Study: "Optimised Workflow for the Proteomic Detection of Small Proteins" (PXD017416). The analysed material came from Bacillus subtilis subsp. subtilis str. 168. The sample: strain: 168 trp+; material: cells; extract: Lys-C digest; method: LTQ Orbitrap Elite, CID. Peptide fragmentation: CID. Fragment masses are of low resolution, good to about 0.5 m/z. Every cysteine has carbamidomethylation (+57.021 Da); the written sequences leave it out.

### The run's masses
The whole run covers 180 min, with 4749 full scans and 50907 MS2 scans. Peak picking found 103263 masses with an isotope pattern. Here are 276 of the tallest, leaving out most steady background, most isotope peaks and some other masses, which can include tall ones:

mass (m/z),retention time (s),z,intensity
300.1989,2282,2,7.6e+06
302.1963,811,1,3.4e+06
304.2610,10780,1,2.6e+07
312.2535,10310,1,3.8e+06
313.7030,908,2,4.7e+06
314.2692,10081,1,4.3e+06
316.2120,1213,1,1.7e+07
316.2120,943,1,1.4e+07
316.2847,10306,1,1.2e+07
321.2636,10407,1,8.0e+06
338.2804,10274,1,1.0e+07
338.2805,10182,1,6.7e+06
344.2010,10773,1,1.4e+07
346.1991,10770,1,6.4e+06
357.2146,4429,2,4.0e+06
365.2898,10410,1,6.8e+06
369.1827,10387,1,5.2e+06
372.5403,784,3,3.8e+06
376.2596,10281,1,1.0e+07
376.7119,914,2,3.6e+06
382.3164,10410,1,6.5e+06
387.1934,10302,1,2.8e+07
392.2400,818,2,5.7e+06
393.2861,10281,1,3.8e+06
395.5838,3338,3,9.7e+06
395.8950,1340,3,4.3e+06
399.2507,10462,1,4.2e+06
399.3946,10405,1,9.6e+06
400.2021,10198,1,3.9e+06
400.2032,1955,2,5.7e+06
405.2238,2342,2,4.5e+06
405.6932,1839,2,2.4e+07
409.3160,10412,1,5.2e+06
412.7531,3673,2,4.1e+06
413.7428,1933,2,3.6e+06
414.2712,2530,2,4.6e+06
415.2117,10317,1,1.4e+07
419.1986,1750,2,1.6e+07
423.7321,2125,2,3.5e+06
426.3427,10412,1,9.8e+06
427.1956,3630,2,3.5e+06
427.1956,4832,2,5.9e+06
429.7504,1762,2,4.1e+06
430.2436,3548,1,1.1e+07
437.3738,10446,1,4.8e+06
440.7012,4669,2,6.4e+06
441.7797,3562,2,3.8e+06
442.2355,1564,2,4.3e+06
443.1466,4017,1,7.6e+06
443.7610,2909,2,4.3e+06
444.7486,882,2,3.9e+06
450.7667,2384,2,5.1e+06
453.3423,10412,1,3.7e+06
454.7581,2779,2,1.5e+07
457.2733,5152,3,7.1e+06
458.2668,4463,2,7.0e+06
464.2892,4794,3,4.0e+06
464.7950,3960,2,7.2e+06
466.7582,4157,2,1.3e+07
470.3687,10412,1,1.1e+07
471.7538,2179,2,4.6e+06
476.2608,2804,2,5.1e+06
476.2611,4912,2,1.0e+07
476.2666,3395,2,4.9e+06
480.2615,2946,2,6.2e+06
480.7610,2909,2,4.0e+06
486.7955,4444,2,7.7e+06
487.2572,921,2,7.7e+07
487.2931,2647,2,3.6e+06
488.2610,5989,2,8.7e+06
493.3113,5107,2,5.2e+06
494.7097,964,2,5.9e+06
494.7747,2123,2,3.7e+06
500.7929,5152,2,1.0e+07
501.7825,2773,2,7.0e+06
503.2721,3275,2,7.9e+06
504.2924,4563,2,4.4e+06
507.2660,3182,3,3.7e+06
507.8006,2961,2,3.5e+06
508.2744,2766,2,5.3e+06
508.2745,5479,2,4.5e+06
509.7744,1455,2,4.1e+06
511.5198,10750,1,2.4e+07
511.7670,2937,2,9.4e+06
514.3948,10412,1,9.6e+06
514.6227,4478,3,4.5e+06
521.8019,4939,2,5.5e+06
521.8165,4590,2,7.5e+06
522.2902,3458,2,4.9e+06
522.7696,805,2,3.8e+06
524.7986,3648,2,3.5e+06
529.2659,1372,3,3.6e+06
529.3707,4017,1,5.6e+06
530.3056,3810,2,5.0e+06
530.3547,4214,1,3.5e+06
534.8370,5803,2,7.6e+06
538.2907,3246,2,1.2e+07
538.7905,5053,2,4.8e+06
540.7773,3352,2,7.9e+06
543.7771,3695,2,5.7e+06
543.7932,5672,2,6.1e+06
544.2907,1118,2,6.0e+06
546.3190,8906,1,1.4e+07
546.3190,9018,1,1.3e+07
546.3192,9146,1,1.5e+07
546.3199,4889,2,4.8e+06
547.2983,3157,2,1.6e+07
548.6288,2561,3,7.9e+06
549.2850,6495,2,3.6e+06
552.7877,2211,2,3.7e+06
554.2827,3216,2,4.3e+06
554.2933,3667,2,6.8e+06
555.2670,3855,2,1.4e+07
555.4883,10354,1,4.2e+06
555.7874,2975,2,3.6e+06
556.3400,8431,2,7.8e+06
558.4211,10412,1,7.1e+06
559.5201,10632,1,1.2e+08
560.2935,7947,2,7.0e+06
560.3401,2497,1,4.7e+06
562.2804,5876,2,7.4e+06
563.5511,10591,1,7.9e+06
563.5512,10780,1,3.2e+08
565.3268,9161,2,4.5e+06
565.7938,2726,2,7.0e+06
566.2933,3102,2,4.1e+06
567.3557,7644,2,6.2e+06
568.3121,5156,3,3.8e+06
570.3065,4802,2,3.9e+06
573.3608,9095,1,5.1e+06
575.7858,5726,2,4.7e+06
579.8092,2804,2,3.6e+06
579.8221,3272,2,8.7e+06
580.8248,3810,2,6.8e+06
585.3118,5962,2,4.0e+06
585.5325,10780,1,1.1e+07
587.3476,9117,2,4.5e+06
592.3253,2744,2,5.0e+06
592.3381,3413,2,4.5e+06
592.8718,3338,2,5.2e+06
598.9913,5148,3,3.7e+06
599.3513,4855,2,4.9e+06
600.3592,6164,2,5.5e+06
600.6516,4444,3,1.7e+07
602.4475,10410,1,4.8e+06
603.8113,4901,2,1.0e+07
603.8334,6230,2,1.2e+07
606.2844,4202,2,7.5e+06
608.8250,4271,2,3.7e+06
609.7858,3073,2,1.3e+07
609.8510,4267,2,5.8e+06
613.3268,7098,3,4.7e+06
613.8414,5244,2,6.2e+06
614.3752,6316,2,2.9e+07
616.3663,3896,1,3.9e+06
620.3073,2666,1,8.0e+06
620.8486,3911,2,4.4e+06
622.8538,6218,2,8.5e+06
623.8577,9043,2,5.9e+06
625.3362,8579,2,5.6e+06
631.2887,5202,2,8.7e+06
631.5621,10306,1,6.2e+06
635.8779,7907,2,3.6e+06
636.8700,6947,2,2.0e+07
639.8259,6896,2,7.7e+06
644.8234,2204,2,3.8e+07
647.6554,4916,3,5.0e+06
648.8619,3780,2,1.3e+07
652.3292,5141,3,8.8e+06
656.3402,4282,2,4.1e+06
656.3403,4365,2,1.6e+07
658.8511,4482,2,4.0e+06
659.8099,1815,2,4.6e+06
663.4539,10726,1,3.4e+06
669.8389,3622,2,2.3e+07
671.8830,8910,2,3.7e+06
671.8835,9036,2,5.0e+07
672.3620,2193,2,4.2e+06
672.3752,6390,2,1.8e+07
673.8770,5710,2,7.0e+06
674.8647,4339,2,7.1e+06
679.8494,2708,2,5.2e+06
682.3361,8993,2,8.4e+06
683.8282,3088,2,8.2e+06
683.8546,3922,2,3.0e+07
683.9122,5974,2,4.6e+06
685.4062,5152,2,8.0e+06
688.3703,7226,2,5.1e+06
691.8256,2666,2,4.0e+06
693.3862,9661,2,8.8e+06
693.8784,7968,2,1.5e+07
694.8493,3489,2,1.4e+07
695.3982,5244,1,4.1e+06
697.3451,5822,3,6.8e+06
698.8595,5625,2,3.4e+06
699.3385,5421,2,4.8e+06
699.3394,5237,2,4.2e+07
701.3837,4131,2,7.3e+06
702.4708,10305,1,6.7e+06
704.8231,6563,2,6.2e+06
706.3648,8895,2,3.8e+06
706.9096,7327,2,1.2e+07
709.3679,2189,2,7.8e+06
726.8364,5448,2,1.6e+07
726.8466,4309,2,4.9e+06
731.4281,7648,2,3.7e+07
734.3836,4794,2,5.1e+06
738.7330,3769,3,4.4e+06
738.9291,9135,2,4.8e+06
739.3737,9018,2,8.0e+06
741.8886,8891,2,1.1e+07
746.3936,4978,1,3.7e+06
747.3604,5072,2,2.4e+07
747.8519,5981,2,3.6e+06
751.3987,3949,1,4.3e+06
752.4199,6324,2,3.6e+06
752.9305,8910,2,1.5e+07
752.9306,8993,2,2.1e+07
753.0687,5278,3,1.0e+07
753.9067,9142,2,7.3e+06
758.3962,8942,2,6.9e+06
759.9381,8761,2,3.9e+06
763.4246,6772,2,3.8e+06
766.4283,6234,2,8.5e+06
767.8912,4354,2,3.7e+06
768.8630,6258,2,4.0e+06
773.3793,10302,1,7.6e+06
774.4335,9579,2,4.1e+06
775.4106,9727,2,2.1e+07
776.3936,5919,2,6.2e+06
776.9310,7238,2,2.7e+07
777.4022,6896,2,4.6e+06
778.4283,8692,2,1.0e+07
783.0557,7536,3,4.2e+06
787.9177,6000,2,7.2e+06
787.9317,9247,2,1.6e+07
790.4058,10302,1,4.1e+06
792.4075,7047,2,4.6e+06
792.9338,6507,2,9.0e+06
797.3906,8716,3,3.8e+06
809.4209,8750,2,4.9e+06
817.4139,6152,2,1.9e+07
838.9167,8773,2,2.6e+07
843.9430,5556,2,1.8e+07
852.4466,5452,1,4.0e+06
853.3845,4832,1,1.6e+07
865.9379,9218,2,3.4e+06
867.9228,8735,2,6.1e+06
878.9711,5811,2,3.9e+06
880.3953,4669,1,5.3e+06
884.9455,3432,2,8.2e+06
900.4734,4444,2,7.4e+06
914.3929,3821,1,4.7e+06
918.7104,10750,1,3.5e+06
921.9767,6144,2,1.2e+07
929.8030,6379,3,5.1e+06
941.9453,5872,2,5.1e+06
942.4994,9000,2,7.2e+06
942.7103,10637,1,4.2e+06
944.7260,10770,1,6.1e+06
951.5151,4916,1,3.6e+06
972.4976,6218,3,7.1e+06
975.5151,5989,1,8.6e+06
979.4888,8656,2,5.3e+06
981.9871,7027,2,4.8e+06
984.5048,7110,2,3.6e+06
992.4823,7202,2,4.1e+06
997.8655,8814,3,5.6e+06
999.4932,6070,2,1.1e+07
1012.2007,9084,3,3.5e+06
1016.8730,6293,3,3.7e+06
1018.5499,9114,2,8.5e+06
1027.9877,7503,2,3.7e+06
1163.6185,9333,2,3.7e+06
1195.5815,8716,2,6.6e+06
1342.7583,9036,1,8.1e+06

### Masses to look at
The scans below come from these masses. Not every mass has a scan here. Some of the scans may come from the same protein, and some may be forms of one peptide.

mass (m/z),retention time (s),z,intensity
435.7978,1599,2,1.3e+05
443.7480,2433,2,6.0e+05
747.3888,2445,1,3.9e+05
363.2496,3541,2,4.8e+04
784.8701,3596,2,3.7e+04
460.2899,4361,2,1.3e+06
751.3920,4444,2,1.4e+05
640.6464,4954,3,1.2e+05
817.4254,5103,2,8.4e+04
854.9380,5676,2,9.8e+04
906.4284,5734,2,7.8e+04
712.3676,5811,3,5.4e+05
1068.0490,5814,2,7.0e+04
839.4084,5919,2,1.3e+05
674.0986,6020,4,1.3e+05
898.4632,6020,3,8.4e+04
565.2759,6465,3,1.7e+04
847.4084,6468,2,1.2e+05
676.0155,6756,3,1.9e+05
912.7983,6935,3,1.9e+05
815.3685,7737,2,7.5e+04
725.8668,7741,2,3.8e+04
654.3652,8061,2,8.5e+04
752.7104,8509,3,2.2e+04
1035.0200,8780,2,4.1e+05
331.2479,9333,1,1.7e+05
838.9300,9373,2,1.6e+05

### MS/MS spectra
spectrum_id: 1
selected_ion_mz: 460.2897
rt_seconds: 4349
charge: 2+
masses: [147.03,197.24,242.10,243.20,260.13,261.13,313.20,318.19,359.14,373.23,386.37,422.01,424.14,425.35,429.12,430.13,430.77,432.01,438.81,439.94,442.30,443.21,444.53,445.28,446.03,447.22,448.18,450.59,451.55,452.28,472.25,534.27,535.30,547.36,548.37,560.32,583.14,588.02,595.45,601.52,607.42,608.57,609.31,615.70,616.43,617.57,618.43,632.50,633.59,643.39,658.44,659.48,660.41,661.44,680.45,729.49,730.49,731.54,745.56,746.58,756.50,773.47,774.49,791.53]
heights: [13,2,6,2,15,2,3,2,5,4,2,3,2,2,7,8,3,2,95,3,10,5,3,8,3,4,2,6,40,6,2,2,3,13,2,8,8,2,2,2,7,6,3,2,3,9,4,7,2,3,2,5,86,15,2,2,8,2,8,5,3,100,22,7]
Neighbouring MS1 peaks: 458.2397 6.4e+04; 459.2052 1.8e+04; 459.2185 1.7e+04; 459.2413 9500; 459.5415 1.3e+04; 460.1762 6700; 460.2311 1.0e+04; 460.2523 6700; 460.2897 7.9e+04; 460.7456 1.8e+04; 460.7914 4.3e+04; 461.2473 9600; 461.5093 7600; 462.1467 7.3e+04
What each peak is: 147.03 is y1, 260.13 is y2, 373.23 is y3, 607.42 is y5, 313.20 is b2, 547.36 is b4, 660.41 is b5, 773.47 is b6, 643.39 is b5-NH3, 756.50 is b6-NH3, 451.55 is prec-H2O++, 548.37 is b4 isotope, 661.44 is b5 isotope, 774.49 is b6 isotope
Rank 1: [Carbamyl]-LRYAILK, probability 0.85; alternatively something unlisted, probability 0.15
From: Uncharacterized protein YjcQ (yjcQ, O31639)

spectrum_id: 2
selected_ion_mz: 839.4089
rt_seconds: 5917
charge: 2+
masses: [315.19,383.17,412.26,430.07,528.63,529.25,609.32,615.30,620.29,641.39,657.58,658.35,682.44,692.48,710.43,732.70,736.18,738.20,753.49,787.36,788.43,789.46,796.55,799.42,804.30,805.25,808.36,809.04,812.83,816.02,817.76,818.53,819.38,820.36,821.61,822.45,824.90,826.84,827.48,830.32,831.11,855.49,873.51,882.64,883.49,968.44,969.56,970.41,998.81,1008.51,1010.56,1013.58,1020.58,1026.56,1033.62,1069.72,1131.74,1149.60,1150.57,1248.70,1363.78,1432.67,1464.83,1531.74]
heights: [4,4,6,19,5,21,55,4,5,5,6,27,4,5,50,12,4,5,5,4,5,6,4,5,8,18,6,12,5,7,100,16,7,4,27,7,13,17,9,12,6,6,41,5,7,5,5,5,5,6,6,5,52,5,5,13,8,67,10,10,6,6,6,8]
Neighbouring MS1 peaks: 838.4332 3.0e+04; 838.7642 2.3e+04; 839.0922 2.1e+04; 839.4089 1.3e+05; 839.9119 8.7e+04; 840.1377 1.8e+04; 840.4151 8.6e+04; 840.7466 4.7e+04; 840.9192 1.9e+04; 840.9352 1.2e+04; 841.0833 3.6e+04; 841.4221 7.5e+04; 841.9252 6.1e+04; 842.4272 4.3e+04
What each peak is: 383.17 is y3, 609.32 is y5, 710.43 is y6, 873.51 is y7, 1020.58 is y8, 1149.60 is y9, 1248.70 is y10, 1363.78 is y11, 682.44 is y11++, 1464.83 is y12, 732.70 is y12++, 789.46 is y13++, 315.19 is b3, 430.07 is b4, 529.25 is b5, 658.35 is b6, 968.44 is b8, 1069.72 is b9, 1432.67 is b12, 1531.74 is b13, 692.48 is y6-H2O, 855.49 is y7-H2O, 1131.74 is y9-H2O, 412.26 is b4-H2O, 787.36 is b7-H2O, 788.43 is b7-NH3, 830.32 is prec-H2O++, 1150.57 is y9 isotope
Rank 1: [Carbamyl]-GITDVEFYTPEHVK, probability 0.90
From: DNA polymerase I (polA, O34996)

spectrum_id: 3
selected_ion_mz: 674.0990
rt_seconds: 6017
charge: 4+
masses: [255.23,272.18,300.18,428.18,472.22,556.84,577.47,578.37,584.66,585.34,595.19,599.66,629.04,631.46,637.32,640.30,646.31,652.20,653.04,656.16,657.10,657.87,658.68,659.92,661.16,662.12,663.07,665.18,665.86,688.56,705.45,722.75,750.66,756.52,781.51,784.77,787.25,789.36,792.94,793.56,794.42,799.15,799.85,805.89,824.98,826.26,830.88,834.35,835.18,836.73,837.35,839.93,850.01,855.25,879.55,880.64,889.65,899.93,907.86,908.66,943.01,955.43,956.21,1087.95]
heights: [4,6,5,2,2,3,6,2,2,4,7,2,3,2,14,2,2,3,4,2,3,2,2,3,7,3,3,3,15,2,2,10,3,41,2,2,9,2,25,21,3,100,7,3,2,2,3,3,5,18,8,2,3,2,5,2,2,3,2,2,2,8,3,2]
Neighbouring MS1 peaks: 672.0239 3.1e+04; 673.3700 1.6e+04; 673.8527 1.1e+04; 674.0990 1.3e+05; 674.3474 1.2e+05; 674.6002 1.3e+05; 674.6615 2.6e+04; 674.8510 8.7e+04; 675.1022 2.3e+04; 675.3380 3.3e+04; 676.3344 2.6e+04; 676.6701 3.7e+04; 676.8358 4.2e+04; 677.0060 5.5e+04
What each peak is: 577.47 is y5, 879.55 is y8, 637.32 is y17+++, 722.75 is y20+++, 756.52 is y21+++, 799.15 is y22+++, 836.73 is y23+++, 300.18 is b2, 792.94 is y22-H2O+++, 640.30 is b6-NH3, 272.18 is a2, 578.37 is y5 isotope, 880.64 is y8 isotope
Rank 1: WLQTGAKPSDTVRNLFSSQGIMEK, probability 0.99
From: Small ribosomal subunit protein bS16 (rpsP, P21474)

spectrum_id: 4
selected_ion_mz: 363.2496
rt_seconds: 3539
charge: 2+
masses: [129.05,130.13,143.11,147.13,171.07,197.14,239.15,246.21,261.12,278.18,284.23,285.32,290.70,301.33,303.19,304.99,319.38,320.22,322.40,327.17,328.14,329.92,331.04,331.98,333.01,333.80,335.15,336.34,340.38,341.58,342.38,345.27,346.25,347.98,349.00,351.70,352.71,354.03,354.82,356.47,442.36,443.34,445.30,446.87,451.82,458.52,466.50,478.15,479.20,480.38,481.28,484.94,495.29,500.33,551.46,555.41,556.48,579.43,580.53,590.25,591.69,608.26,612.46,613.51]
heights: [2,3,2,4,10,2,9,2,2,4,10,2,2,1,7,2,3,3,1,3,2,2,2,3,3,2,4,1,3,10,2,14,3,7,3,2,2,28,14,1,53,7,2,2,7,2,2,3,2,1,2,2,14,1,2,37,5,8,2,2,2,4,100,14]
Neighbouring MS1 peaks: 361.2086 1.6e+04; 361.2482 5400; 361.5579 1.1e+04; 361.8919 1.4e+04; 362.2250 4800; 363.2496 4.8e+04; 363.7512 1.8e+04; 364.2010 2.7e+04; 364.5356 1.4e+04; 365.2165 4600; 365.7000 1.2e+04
What each peak is: 147.13 is y1, 345.27 is y3, 442.36 is y4, 555.41 is y5, 612.46 is y6, 171.07 is b2, 284.23 is b3, 579.43 is b6, 130.13 is y1-NH3, 354.03 is prec-H2O++, 443.34 is y4 isotope, 556.48 is y5 isotope, 580.53 is b6 isotope, 613.51 is y6 isotope
Rank 1: IGLPVVK, probability 0.99
From: DNA polymerase I (polA, O34996)

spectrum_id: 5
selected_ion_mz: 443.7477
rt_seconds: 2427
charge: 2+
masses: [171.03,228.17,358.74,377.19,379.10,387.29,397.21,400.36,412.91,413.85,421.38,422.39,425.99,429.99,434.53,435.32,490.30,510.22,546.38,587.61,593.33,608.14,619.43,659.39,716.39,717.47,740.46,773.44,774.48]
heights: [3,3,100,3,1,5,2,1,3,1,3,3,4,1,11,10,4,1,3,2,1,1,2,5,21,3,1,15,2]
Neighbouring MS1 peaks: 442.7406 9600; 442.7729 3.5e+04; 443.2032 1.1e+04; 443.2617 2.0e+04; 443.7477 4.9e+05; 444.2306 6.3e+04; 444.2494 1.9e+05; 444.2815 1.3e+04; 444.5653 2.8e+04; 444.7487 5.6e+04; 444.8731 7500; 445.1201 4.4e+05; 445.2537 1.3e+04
What each peak is: 377.19 is y3, 490.30 is y4, 619.43 is y5, 716.39 is y6, 358.74 is y6++, 773.44 is y7, 387.29 is y7++, 171.03 is b2, 397.21 is b4, 740.46 is b7, 593.33 is b6-H2O, 434.53 is prec-H2O++, 717.47 is y6 isotope, 774.48 is y7 isotope
Rank 1: LGPELTEK, probability 0.99
From: Uncharacterized protein YjcQ (yjcQ, O31639)

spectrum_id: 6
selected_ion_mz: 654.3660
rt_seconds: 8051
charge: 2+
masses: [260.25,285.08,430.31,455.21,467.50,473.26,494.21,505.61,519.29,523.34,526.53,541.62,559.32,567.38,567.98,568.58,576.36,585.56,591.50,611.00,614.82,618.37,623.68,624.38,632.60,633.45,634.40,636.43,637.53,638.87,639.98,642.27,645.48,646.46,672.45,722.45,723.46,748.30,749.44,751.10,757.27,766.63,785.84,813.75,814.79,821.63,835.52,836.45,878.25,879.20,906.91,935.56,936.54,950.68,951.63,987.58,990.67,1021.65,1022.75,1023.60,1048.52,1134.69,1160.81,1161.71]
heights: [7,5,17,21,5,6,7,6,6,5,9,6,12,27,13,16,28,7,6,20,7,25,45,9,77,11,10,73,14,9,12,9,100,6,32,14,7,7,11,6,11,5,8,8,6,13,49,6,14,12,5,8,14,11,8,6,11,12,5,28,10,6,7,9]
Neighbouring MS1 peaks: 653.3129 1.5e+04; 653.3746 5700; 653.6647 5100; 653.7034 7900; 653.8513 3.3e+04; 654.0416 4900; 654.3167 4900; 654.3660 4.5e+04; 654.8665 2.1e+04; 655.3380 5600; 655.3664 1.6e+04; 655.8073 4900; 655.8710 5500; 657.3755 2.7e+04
What each peak is: 260.25 is y2, 430.31 is y4, 559.32 is y5, 672.45 is y6, 835.52 is y7, 936.54 is y8, 1023.60 is y9, 576.36 is y10++, 285.08 is b2, 473.26 is b4, 636.43 is b5, 749.44 is b6, 935.56 is b8, 1048.52 is b9, 1161.71 is b10, 1134.69 is y10-NH3, 455.21 is b4-H2O, 618.37 is b5-H2O, 645.48 is prec-H2O++, 637.53 is b5 isotope, 836.45 is y7 isotope
Rank 1: [Carbamyl]-LQSTYIEGLLK, probability 0.90
From: DNA polymerase I (polA, O34996)

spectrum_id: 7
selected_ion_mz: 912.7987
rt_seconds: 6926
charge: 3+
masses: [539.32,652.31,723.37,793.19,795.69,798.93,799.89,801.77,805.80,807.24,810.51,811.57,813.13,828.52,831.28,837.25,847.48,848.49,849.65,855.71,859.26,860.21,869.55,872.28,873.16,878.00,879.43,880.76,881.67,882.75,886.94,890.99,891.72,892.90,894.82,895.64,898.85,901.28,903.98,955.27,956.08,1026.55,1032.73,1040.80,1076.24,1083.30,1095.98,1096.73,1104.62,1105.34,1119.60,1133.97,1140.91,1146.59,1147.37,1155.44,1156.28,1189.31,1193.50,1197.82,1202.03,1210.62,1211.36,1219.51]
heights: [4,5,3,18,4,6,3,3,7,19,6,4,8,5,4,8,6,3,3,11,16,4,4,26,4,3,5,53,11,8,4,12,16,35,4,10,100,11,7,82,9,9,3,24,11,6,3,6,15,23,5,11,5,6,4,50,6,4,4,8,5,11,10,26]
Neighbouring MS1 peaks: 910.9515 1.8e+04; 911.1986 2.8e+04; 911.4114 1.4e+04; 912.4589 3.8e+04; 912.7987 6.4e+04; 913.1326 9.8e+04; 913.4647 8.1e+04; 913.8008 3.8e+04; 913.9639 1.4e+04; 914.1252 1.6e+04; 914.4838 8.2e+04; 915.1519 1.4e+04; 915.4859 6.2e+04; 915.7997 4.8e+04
What each peak is: 879.43 is y8, 1026.55 is y9, 955.27 is y17++, 1040.80 is y18++, 1076.24 is y19++, 1104.62 is y20++, 1155.44 is y21++, 1219.51 is y22++, 813.13 is y22+++, 828.52 is b7, 810.51 is b7-H2O
Rank 1: WLQTGAK[Carbamyl]PSDTVRNLFSSQGIMEK, probability 0.35; alternatively something unlisted, probability 0.65
From: Small ribosomal subunit protein bS16 (rpsP, P21474), if the peptide is right

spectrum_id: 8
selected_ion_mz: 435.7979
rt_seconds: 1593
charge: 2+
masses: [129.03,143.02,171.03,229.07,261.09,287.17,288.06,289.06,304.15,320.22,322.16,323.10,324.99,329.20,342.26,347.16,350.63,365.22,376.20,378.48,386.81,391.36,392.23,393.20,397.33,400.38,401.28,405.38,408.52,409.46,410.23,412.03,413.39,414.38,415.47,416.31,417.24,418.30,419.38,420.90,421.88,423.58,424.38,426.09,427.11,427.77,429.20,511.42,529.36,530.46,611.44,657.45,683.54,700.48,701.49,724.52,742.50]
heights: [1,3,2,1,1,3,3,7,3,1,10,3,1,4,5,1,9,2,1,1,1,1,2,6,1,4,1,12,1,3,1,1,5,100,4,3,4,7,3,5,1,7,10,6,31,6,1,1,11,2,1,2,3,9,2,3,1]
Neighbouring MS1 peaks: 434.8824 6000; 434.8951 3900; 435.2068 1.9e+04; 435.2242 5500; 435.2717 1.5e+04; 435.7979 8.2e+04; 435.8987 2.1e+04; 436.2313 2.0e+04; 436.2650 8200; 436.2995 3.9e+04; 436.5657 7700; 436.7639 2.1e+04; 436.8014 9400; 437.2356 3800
What each peak is: 529.36 is y4, 700.48 is y5, 350.63 is y5++, 400.38 is y6++, 342.26 is b3, 724.52 is b6, 683.54 is y5-NH3, 143.02 is a2, 427.11 is prec-H2O++, 530.46 is y4 isotope, 701.49 is y5 isotope
Rank 1: AVK[Carbamyl]IRLK, probability 0.85; alternatively something unlisted, probability 0.15
From: Small ribosomal subunit protein bS16 (rpsP, P21474)

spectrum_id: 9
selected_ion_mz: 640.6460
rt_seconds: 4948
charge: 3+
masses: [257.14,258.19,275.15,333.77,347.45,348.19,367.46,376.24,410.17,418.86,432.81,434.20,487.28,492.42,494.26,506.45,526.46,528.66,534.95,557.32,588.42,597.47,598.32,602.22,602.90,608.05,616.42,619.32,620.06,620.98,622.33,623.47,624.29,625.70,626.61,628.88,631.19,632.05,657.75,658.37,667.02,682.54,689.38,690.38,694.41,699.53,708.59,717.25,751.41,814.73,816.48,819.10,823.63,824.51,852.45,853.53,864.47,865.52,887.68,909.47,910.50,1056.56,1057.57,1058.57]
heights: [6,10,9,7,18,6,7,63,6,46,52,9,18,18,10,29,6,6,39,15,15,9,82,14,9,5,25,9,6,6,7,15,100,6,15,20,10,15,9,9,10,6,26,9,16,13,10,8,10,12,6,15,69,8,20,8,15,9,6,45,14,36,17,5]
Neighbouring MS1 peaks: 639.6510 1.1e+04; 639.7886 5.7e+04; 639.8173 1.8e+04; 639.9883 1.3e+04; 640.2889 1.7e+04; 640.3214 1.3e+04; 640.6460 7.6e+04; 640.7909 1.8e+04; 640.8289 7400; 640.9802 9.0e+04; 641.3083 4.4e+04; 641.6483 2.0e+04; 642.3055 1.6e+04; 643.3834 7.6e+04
What each peak is: 275.15 is y2, 487.28 is y4, 588.42 is y5, 689.38 is y6, 852.45 is y7, 909.47 is y8, 1056.56 is y9, 528.66 is y9++, 682.54 is y12++, 557.32 is b4, 694.41 is b5, 751.41 is b6, 376.24 is b6++, 864.47 is b7, 432.81 is b7++, 506.45 is b8++, 534.95 is b9++, 616.42 is b10++, 667.02 is b11++, 717.25 is b12++, 823.63 is b14++, 887.68 is b15++, 257.14 is y2-H2O, 258.19 is y2-NH3, 708.59 is b12-H2O++, 690.38 is y6 isotope, 853.53 is y7 isotope, 865.52 is b7 isotope, 910.50 is y8 isotope, 1057.57 is y9 isotope
Rank 1: [Carbamyl]-ERLDHGIFGYTTPDQK, probability 0.80; alternatively something unlisted, probability 0.20
From: Cystathionine beta-lyase PatB (patB, Q08432), if the peptide is right

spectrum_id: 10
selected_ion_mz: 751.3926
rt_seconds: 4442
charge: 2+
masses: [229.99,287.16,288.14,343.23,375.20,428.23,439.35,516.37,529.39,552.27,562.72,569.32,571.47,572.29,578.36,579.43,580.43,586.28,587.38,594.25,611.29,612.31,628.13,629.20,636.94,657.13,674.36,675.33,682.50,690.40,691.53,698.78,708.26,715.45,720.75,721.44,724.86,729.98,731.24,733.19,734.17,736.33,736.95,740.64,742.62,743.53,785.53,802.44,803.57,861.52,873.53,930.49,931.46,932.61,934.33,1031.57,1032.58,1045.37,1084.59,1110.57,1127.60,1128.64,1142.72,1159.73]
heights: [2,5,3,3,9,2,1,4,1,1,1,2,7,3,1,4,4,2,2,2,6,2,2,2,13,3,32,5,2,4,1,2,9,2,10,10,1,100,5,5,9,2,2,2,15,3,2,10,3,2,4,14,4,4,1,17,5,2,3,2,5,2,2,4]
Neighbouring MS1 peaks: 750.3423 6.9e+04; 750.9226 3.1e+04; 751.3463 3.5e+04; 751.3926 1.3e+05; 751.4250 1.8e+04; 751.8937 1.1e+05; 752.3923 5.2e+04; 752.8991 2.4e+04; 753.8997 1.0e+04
What each peak is: 375.20 is y3, 674.36 is y6, 802.44 is y7, 873.53 is y8, 930.49 is y9, 1031.57 is y10, 516.37 is y10++, 1159.73 is y11, 580.43 is y11++, 636.94 is y12++, 343.23 is b2, 572.29 is b4, 1127.60 is b10, 611.29 is b5-H2O, 742.62 is prec-H2O++, 675.33 is y6 isotope, 803.57 is y7 isotope, 931.46 is y9 isotope, 1032.58 is y10 isotope, 1128.64 is b10 isotope
Rank 1: [Carbamyl]-WLQTGAKPSDTVR, probability 0.85; alternatively something unlisted, probability 0.15
From: Small ribosomal subunit protein bS16 (rpsP, P21474)

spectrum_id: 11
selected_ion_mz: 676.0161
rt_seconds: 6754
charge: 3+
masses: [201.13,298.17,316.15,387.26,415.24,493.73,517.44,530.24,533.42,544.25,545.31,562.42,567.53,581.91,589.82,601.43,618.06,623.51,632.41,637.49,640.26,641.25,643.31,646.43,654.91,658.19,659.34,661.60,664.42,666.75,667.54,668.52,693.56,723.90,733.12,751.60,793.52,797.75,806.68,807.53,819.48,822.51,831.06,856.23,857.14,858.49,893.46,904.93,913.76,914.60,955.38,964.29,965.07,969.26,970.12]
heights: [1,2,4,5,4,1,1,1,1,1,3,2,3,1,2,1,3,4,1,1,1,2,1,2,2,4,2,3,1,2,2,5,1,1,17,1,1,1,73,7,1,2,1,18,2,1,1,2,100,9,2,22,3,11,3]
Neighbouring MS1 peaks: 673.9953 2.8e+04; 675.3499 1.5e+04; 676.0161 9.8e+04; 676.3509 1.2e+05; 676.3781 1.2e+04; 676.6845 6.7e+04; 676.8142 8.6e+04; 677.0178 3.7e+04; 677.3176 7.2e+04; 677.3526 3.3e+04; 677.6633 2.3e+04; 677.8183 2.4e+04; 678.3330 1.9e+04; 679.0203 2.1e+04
What each peak is: 567.53 is y10++, 618.06 is y11++, 668.52 is y12++, 733.12 is y13++, 806.68 is y14++, 856.23 is y15++, 913.76 is y16++, 964.29 is y17++, 316.15 is b3, 415.24 is b4, 298.17 is b3-H2O, 387.26 is a4
Rank 1: VTDVFETTFGAPDMRLVK, probability 0.99
From: Uncharacterized protein YhfF (yhfF, O07604)

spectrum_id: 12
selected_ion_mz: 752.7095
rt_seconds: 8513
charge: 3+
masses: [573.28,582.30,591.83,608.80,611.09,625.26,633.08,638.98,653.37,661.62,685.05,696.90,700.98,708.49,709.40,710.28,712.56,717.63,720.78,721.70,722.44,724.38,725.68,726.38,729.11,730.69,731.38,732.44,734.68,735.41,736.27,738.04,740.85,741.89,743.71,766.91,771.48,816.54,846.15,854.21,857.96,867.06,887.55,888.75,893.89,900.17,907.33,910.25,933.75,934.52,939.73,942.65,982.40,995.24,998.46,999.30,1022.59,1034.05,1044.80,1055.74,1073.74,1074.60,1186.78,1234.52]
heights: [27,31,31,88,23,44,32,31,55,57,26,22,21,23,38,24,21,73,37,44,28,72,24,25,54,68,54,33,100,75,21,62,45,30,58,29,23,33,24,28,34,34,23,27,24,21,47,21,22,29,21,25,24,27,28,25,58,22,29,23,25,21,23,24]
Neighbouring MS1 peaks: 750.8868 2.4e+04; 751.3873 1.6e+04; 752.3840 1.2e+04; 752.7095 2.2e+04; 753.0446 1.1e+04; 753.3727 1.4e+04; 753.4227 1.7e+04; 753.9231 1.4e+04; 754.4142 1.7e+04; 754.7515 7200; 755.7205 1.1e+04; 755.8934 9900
What each peak is: 625.26 is y5, 724.38 is y6, 1022.59 is y9, 743.71 is y13++, 771.48 is b6, 934.52 is b7, 582.30 is b9++, 1234.52 is b10, 766.91 is b13++, 816.54 is b14++, 867.06 is b15++, 998.46 is b17++, 1055.74 is b18++, 573.28 is b9-H2O++
Rank 1: [Carbamyl]-DELRDVYQTAGQLVTVYDK, probability 0.75; alternatively something unlisted, probability 0.25
From: Uncharacterized protein YhfF (yhfF, O07604), if the peptide is right

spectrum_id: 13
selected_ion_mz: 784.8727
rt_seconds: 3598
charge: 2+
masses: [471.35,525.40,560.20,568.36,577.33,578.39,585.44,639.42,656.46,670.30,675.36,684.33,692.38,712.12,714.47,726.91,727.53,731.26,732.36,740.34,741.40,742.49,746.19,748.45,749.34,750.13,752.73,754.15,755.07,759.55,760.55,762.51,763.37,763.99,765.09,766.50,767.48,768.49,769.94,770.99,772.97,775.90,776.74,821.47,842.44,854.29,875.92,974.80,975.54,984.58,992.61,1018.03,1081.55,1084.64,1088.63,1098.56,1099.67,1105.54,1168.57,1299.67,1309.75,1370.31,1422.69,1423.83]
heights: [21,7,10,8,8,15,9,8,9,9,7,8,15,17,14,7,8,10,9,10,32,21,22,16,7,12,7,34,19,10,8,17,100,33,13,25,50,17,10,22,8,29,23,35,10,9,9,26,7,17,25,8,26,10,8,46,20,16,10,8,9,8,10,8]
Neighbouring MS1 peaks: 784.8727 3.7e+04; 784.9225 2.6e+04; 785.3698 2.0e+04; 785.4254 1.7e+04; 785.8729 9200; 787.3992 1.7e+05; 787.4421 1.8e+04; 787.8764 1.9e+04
What each peak is: 578.39 is y5, 692.38 is y6, 821.47 is y7, 992.61 is y8, 1105.54 is y9, 577.33 is b5, 748.45 is b6, 1422.69 is b12, 712.12 is b12++, 675.36 is y6-NH3, 975.54 is y8-NH3, 1088.63 is y9-NH3, 775.90 is prec-H2O++, 749.34 is b6 isotope, 1423.83 is b12 isotope
Rank 1: GENYLK[Carbamyl]ENGTWSK, probability 0.90
From: Uncharacterized protein YjcQ (yjcQ, O31639)

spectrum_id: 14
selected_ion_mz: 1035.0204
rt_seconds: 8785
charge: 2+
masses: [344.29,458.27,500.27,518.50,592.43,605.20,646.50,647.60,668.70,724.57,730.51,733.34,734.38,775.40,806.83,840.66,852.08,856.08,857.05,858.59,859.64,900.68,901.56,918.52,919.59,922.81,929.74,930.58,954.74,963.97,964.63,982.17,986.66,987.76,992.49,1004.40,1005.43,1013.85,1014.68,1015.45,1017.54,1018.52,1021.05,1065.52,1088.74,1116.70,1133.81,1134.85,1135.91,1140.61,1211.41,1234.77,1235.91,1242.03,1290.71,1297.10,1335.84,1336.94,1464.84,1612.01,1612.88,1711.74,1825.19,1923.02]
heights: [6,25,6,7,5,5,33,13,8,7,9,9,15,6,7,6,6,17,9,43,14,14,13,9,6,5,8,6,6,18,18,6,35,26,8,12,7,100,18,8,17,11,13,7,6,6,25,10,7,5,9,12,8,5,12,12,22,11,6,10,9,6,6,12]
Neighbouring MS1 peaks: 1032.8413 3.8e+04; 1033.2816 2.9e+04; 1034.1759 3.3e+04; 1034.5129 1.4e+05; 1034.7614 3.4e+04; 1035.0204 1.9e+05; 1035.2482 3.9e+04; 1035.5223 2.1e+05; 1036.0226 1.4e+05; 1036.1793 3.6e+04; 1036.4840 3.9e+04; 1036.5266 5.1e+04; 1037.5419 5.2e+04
Against scan 11, this peptide measures about 43.00 Da heavier. Shared peaks include scan 11's y12++, y13++ and y17++. Shifted by that mass: that scan's b4 to 458.27.
What each peak is: 646.50 is y5, 858.59 is y7, 929.74 is y8, 986.66 is y9, 1133.81 is y10, 1234.77 is y11, 1335.84 is y12, 668.70 is y12++, 1464.84 is y13, 733.34 is y13++, 1612.01 is y14, 963.97 is y17++, 458.27 is b4, 734.38 is b6, 1140.61 is b10, 1923.02 is b17, 840.66 is y7-H2O, 1116.70 is y10-NH3, 918.52 is b8-H2O, 1065.52 is b9-H2O, 1290.71 is b12-H2O, 856.08 is y15++ or b15++, 647.60 is y5 isotope, 859.64 is y7 isotope, 919.59 is b8-H2O isotope, 987.76 is y9 isotope, 1134.85 is y10 isotope, 1235.91 is y11 isotope, 1336.94 is y12 isotope, 1612.88 is y14 isotope
Rank 1: [Carbamyl]-VTDVFETTFGAPDMRLVK, probability 0.90
From: Uncharacterized protein YhfF (yhfF, O07604)

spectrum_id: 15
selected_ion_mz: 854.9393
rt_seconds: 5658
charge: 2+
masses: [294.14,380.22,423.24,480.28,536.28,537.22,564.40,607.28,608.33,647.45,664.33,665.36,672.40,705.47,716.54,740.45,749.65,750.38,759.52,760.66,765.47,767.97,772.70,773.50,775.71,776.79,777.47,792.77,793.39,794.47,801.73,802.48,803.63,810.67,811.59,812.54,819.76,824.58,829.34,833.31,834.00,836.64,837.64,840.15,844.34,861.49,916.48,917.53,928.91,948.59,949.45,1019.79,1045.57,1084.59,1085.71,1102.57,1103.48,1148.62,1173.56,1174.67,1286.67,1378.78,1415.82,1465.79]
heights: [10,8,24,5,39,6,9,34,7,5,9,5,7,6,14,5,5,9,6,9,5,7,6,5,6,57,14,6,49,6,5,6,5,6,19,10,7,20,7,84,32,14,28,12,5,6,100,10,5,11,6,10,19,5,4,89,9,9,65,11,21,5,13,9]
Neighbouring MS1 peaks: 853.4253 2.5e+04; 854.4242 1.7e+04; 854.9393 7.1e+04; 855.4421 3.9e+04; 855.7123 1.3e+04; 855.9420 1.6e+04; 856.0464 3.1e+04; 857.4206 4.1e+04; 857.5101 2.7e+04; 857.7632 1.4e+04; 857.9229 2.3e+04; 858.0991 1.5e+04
What each peak is: 672.40 is y6, 916.48 is y8, 1045.57 is y9, 1102.57 is y10, 1173.56 is y11, 1286.67 is y12, 1415.82 is y13, 776.79 is y14++, 294.14 is b2, 423.24 is b3, 536.28 is b4, 607.28 is b5, 664.33 is b6, 793.39 is b7, 1378.78 is b12, 1465.79 is b13, 802.48 is y7-NH3, 1084.59 is y10-H2O, 767.97 is y14-H2O++, 765.47 is a7, 537.22 is b4 isotope, 608.33 is b5 isotope, 665.36 is b6 isotope, 794.47 is b7 isotope, 917.53 is y8 isotope, 1085.71 is y10-H2O isotope, 1103.48 is y10 isotope, 1174.67 is y11 isotope
Rank 1: [Carbamyl]-IHEIAGEPFNINSPK, probability 0.85; alternatively something unlisted, probability 0.15
From: DNA polymerase I (polA, O34996)

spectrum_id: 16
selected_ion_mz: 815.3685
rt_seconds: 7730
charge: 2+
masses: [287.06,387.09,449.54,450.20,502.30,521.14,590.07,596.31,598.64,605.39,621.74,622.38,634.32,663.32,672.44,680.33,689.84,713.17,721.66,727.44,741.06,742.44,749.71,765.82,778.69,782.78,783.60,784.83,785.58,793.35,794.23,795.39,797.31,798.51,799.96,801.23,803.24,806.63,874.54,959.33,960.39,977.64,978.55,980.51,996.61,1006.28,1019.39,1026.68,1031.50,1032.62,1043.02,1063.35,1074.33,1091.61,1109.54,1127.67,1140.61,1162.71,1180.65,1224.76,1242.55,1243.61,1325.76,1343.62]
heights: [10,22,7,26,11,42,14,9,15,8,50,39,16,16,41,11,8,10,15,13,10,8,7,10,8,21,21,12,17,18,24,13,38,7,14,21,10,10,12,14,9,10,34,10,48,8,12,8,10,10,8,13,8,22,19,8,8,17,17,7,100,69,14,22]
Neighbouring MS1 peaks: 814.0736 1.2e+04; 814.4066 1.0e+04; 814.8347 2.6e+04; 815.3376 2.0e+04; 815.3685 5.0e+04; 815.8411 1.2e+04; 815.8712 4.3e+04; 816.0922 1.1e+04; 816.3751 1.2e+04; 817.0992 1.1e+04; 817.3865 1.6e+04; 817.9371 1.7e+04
What each peak is: 605.39 is y5, 996.61 is y8, 1109.54 is y9, 1180.65 is y10, 1343.62 is y11, 672.44 is y11++, 287.06 is b3, 450.20 is b4, 521.14 is b5, 634.32 is b6, 1140.61 is b10, 806.63 is prec-H2O++
Rank 1: [Carbamyl]-DGAYAIDFEDLETK, probability 0.85; alternatively something unlisted, probability 0.15
From: Cystathionine beta-lyase PatB (patB, Q08432)

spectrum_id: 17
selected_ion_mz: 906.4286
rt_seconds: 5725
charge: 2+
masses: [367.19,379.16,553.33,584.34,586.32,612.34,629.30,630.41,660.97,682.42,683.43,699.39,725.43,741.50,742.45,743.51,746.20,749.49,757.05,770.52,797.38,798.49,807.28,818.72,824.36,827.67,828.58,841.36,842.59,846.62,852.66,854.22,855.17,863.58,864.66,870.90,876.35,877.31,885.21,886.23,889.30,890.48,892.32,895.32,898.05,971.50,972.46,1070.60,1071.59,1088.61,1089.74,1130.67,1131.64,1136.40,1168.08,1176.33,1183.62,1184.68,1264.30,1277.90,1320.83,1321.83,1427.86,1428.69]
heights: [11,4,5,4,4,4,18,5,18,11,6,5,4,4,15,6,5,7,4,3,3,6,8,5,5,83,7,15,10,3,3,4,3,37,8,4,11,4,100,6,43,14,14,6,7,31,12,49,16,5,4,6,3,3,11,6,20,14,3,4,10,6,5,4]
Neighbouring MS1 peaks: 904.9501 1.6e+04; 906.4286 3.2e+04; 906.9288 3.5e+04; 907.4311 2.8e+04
What each peak is: 367.19 is y3, 553.33 is y5, 682.42 is y6, 797.38 is y7, 971.50 is y9, 1070.60 is y10, 1183.62 is y11, 1320.83 is y12, 660.97 is y12++, 827.67 is y15++, 379.16 is b3, 629.30 is b5, 742.45 is b6, 841.36 is b7, 1130.67 is b10, 612.34 is b5-NH3, 725.43 is b6-NH3, 630.41 is b5 isotope, 683.43 is y6 isotope, 743.51 is b6 isotope, 972.46 is y9 isotope, 1071.59 is y10 isotope, 1131.64 is b10 isotope, 1184.68 is y11 isotope, 1321.83 is y12 isotope
Rank 1: [Carbamyl]-DYGLHIVSSDESVYGK, probability 0.85; alternatively something unlisted, probability 0.15
From: DNA polymerase I (polA, O34996)

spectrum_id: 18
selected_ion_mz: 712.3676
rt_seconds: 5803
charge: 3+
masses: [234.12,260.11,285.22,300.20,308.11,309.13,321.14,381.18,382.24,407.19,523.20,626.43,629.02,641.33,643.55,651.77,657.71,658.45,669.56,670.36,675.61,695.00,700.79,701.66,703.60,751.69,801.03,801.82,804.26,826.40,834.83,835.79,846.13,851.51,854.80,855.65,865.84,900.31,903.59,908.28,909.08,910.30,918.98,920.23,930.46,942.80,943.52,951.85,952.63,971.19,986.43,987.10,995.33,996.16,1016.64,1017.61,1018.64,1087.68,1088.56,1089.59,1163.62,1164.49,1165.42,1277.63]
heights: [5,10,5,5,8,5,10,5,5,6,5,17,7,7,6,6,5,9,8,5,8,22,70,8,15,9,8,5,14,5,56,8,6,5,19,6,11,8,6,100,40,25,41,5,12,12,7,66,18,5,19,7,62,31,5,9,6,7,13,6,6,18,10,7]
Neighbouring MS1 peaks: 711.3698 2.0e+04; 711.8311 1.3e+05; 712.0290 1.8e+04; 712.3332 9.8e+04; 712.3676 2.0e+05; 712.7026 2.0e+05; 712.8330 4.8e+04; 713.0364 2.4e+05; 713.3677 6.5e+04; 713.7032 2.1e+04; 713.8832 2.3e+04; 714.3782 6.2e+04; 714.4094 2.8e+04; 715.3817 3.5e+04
What each peak is: 234.12 is y2, 321.14 is y3, 851.51 is y7, 675.61 is y12++, 804.26 is y15++, 854.80 is y16++, 300.20 is b2, 834.83 is b15++, 908.28 is b16++, 951.85 is b17++, 995.33 is b18++, 986.43 is b18-H2O++ or b18-NH3++
Rank 1: WLQTGAKPSDTVRNLFSSQ, probability 0.99
From: Small ribosomal subunit protein bS16 (rpsP, P21474)

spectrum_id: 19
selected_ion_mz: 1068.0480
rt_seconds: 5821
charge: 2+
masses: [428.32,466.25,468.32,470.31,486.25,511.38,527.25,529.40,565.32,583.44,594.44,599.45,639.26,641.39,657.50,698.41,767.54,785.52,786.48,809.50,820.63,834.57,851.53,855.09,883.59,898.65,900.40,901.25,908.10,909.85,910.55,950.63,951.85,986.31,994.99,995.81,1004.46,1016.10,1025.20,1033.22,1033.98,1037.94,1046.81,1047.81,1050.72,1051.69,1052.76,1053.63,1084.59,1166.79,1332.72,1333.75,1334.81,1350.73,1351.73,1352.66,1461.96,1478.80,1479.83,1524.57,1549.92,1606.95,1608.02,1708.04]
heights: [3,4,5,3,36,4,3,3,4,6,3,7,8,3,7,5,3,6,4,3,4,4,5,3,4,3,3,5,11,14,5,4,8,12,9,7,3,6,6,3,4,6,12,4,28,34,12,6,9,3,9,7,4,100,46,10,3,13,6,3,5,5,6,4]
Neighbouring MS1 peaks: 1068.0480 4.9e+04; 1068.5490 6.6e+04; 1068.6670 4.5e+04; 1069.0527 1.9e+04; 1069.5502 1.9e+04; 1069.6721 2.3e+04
The same neutral mass as scan 18, in a different charge state and at about the same time. Shared peaks include that scan's b16++, b17++, b18++ and y7.
What each peak is: 468.32 is y4, 851.53 is y7, 950.63 is y8, 1051.69 is y9, 1350.73 is y12, 1478.80 is y13, 1549.92 is y14, 1606.95 is y15, 1708.04 is y16, 428.32 is b3, 529.40 is b4, 657.50 is b6, 785.52 is b7, 1084.59 is b10, 908.10 is b16++, 951.85 is b17++, 994.99 is b18++, 1332.72 is y12-H2O, 511.38 is b4-H2O, 639.26 is b6-H2O, 767.54 is b7-H2O, 1052.76 is y9 isotope, 1351.73 is y12 isotope, 1479.83 is y13 isotope, 1608.02 is y15 isotope
Rank 1: WLQTGAKPSDTVRNLFSSQ, probability 0.99
From: Small ribosomal subunit protein bS16 (rpsP, P21474)

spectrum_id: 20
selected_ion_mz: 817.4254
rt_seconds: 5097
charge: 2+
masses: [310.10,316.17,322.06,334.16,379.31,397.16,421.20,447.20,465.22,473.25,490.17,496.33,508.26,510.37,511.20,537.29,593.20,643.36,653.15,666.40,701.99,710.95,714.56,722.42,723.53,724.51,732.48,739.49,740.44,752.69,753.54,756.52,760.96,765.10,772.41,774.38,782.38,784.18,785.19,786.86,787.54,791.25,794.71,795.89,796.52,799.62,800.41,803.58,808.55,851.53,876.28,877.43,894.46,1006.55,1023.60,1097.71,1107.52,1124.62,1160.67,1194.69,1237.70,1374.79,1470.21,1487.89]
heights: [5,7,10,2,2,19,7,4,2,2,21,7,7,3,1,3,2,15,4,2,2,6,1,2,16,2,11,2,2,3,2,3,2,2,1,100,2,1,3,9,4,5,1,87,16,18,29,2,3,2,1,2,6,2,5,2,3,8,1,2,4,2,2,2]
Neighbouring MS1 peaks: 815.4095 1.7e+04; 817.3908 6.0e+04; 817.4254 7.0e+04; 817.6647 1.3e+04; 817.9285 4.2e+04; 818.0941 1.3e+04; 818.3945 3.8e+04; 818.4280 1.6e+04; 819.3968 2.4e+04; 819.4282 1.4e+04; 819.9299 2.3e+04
Compared with scan 5, this peptide measures about 747.36 Da heavier. Shared peaks include scan 5's b4. Shifted by that mass, divided by the ion's charge: scan 5's y3 to 1124.62 (y9 here), y4 to 1237.70 (y10 here), y6++ to 732.48 (y12++ here), y7++ to 760.96 (y13++ here).
What each peak is: 537.29 is y4, 666.40 is y5, 1023.60 is y8, 1124.62 is y9, 1237.70 is y10, 732.48 is y12++, 760.96 is y13++, 397.16 is b4, 510.37 is b5, 1006.55 is y8-NH3, 1107.52 is y9-NH3, 722.42 is b7-H2O, 723.53 is y6 or y12-H2O++, 808.55 is prec-H2O++, 511.20 is b5 isotope
Rank 1: LGPELTEK[Carbamyl]GENYLK, probability 0.90
From: Uncharacterized protein YjcQ (yjcQ, O31639)

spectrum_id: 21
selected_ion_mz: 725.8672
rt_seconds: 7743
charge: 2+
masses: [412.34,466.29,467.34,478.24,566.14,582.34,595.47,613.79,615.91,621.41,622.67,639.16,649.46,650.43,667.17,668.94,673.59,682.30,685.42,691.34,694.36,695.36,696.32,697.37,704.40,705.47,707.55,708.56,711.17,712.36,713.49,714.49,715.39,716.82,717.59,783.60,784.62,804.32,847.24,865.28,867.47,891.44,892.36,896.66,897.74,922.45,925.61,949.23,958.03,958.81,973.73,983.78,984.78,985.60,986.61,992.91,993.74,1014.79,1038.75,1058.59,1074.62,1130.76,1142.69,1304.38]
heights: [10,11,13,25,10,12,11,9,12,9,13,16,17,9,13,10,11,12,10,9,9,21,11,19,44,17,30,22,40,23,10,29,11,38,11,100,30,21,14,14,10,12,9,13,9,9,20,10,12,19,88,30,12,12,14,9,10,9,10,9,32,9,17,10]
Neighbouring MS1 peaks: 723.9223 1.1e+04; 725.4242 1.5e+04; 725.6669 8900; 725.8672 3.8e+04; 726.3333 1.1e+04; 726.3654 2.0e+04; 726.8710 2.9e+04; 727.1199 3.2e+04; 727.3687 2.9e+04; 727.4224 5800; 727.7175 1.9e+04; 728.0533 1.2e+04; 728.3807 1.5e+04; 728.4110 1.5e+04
What each peak is: 973.73 is y8, 1074.62 is y9, 478.24 is b4, 704.40 is b6, 1058.59 is b9, 716.82 is prec-H2O++, 705.47 is b6 isotope
Rank 1: [Carbamyl]-YGLTPEQIIDMK, probability 0.85; alternatively something unlisted, probability 0.15
From: DNA polymerase I (polA, O34996)

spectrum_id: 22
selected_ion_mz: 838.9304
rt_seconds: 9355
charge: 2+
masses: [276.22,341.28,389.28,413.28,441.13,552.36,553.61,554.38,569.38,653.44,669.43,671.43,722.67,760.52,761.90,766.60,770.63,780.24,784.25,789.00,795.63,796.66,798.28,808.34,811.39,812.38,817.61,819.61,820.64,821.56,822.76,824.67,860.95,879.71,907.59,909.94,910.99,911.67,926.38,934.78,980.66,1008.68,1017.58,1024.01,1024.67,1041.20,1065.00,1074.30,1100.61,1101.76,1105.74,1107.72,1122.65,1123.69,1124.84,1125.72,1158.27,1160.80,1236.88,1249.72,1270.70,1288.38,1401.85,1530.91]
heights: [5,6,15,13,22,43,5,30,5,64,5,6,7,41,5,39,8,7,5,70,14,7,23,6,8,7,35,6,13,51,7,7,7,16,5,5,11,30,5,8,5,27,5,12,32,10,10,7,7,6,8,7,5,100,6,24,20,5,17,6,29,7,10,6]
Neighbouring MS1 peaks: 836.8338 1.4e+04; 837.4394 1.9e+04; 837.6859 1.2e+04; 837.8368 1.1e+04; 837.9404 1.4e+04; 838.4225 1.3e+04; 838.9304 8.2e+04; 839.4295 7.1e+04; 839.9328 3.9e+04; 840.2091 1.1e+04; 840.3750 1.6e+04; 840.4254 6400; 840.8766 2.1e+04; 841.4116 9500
What each peak is: 276.22 is y2, 389.28 is y3, 552.36 is y4, 653.44 is y5, 766.60 is y6, 879.71 is y7, 1008.68 is y8, 1123.69 is y9, 1236.88 is y10, 760.52 is y12++, 789.00 is y13++, 441.13 is b4, 554.38 is b5, 669.43 is b6, 798.28 is b7, 911.67 is b8, 1024.67 is b9, 1125.72 is b10, 1401.85 is b12, 1530.91 is b13, 1105.74 is y9-H2O, 1107.72 is b10-H2O, 1270.70 is b11-H2O, 413.28 is a4, 1124.84 is y9 isotope
Rank 1: [Carbamyl]-GGPWLDELITYIEK, probability 0.90
From: Cystathionine beta-lyase PatB (patB, Q08432)

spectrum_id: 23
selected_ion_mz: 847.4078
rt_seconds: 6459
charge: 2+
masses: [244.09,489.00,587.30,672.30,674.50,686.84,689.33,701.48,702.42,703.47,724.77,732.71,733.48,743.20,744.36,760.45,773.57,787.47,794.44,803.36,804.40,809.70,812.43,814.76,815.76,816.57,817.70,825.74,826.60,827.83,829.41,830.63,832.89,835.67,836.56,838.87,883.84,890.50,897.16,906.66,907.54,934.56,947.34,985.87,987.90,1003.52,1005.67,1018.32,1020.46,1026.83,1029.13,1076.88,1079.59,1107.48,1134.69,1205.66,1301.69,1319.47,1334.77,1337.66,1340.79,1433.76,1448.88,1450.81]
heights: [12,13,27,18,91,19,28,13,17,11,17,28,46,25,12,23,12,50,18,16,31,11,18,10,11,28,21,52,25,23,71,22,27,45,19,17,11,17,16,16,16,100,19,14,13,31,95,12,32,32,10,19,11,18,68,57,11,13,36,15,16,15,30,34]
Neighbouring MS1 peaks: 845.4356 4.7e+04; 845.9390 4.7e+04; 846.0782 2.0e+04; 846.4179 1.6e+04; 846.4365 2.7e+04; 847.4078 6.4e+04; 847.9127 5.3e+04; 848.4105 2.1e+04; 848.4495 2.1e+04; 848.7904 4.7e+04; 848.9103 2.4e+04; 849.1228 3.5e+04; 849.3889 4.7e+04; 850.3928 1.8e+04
What each peak is: 244.09 is y2, 587.30 is y5, 674.50 is y6, 787.47 is y7, 934.56 is y8, 1005.67 is y9, 1134.69 is y10, 1205.66 is y11, 1334.77 is y12, 1448.88 is y13, 489.00 is b4, 689.33 is b6, 760.45 is b7, 907.54 is b8, 1020.46 is b9, 1107.48 is b10, 1337.66 is b12, 1450.81 is b13, 672.30 is b6-NH3, 743.20 is b7-NH3, 890.50 is b8-NH3, 1003.52 is b9-NH3, 1433.76 is b13-NH3, 744.36 is b7-NH3 isotope
Rank 1: NMNEAEAFLSTELPK, probability 0.99
From: Cystathionine beta-lyase PatB (patB, Q08432)

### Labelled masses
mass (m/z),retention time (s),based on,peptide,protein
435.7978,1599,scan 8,AVK[Carbamyl]IRLK,rpsP
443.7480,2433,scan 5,LGPELTEK,yjcQ
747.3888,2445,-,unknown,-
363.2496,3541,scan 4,IGLPVVK,polA
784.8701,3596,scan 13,GENYLK[Carbamyl]ENGTWSK,yjcQ
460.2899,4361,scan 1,[Carbamyl]-LRYAILK,yjcQ
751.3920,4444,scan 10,[Carbamyl]-WLQTGAKPSDTVR,rpsP
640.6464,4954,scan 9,[Carbamyl]-ERLDHGIFGYTTPDQK (uncertain),"patB, if the peptide is right"
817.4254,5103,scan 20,LGPELTEK[Carbamyl]GENYLK,yjcQ
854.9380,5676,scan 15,[Carbamyl]-IHEIAGEPFNINSPK,polA
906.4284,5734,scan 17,[Carbamyl]-DYGLHIVSSDESVYGK,polA
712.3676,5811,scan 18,WLQTGAKPSDTVRNLFSSQ,rpsP
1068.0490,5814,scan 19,WLQTGAKPSDTVRNLFSSQ,rpsP
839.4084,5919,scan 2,[Carbamyl]-GITDVEFYTPEHVK,polA
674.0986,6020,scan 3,WLQTGAKPSDTVRNLFSSQGIMEK,rpsP
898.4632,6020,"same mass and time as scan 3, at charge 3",WLQTGAKPSDTVRNLFSSQGIMEK,rpsP
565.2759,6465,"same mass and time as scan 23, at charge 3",NMNEAEAFLSTELPK,patB
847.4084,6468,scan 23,NMNEAEAFLSTELPK,patB
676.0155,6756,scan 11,VTDVFETTFGAPDMRLVK,yhfF
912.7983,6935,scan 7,WLQTGAK[Carbamyl]PSDTVRNLFSSQGIMEK (only a guess),"rpsP, if the peptide is right"
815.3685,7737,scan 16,[Carbamyl]-DGAYAIDFEDLETK,patB
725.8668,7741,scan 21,[Carbamyl]-YGLTPEQIIDMK,polA
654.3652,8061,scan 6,[Carbamyl]-LQSTYIEGLLK,polA
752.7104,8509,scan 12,[Carbamyl]-DELRDVYQTAGQLVTVYDK (uncertain),"yhfF, if the peptide is right"
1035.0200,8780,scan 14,[Carbamyl]-VTDVFETTFGAPDMRLVK,yhfF
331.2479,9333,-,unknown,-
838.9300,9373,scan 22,[Carbamyl]-GGPWLDELITYIEK,patB

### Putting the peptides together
- Scans 1, 5, 13 and 20: 4 peptides of Uncharacterized protein YjcQ (yjcQ, O31639). These scans cover residues 6-12 and 61-81 of its 94 residues.
- Scans 2, 4, 6, 15, 17 and 21: 6 peptides of DNA polymerase I (polA, O34996). These scans cover residues 155-168, 171-182, 420-435, 522-536, 546-552 and 587-597 of its 880 residues.
- Scans 3, 8, 10, 18 and 19: 4 peptides of Small ribosomal subunit protein bS16 (rpsP, P21474). These scans cover residues 2-8 and 59-82 of its 90 residues. Scan 7 may belong here too.
- Scans 16, 22 and 23: 3 peptides of Cystathionine beta-lyase PatB (patB, Q08432). These scans cover residues 142-155 and 284-312 of its 387 residues. Scan 9 may belong here too.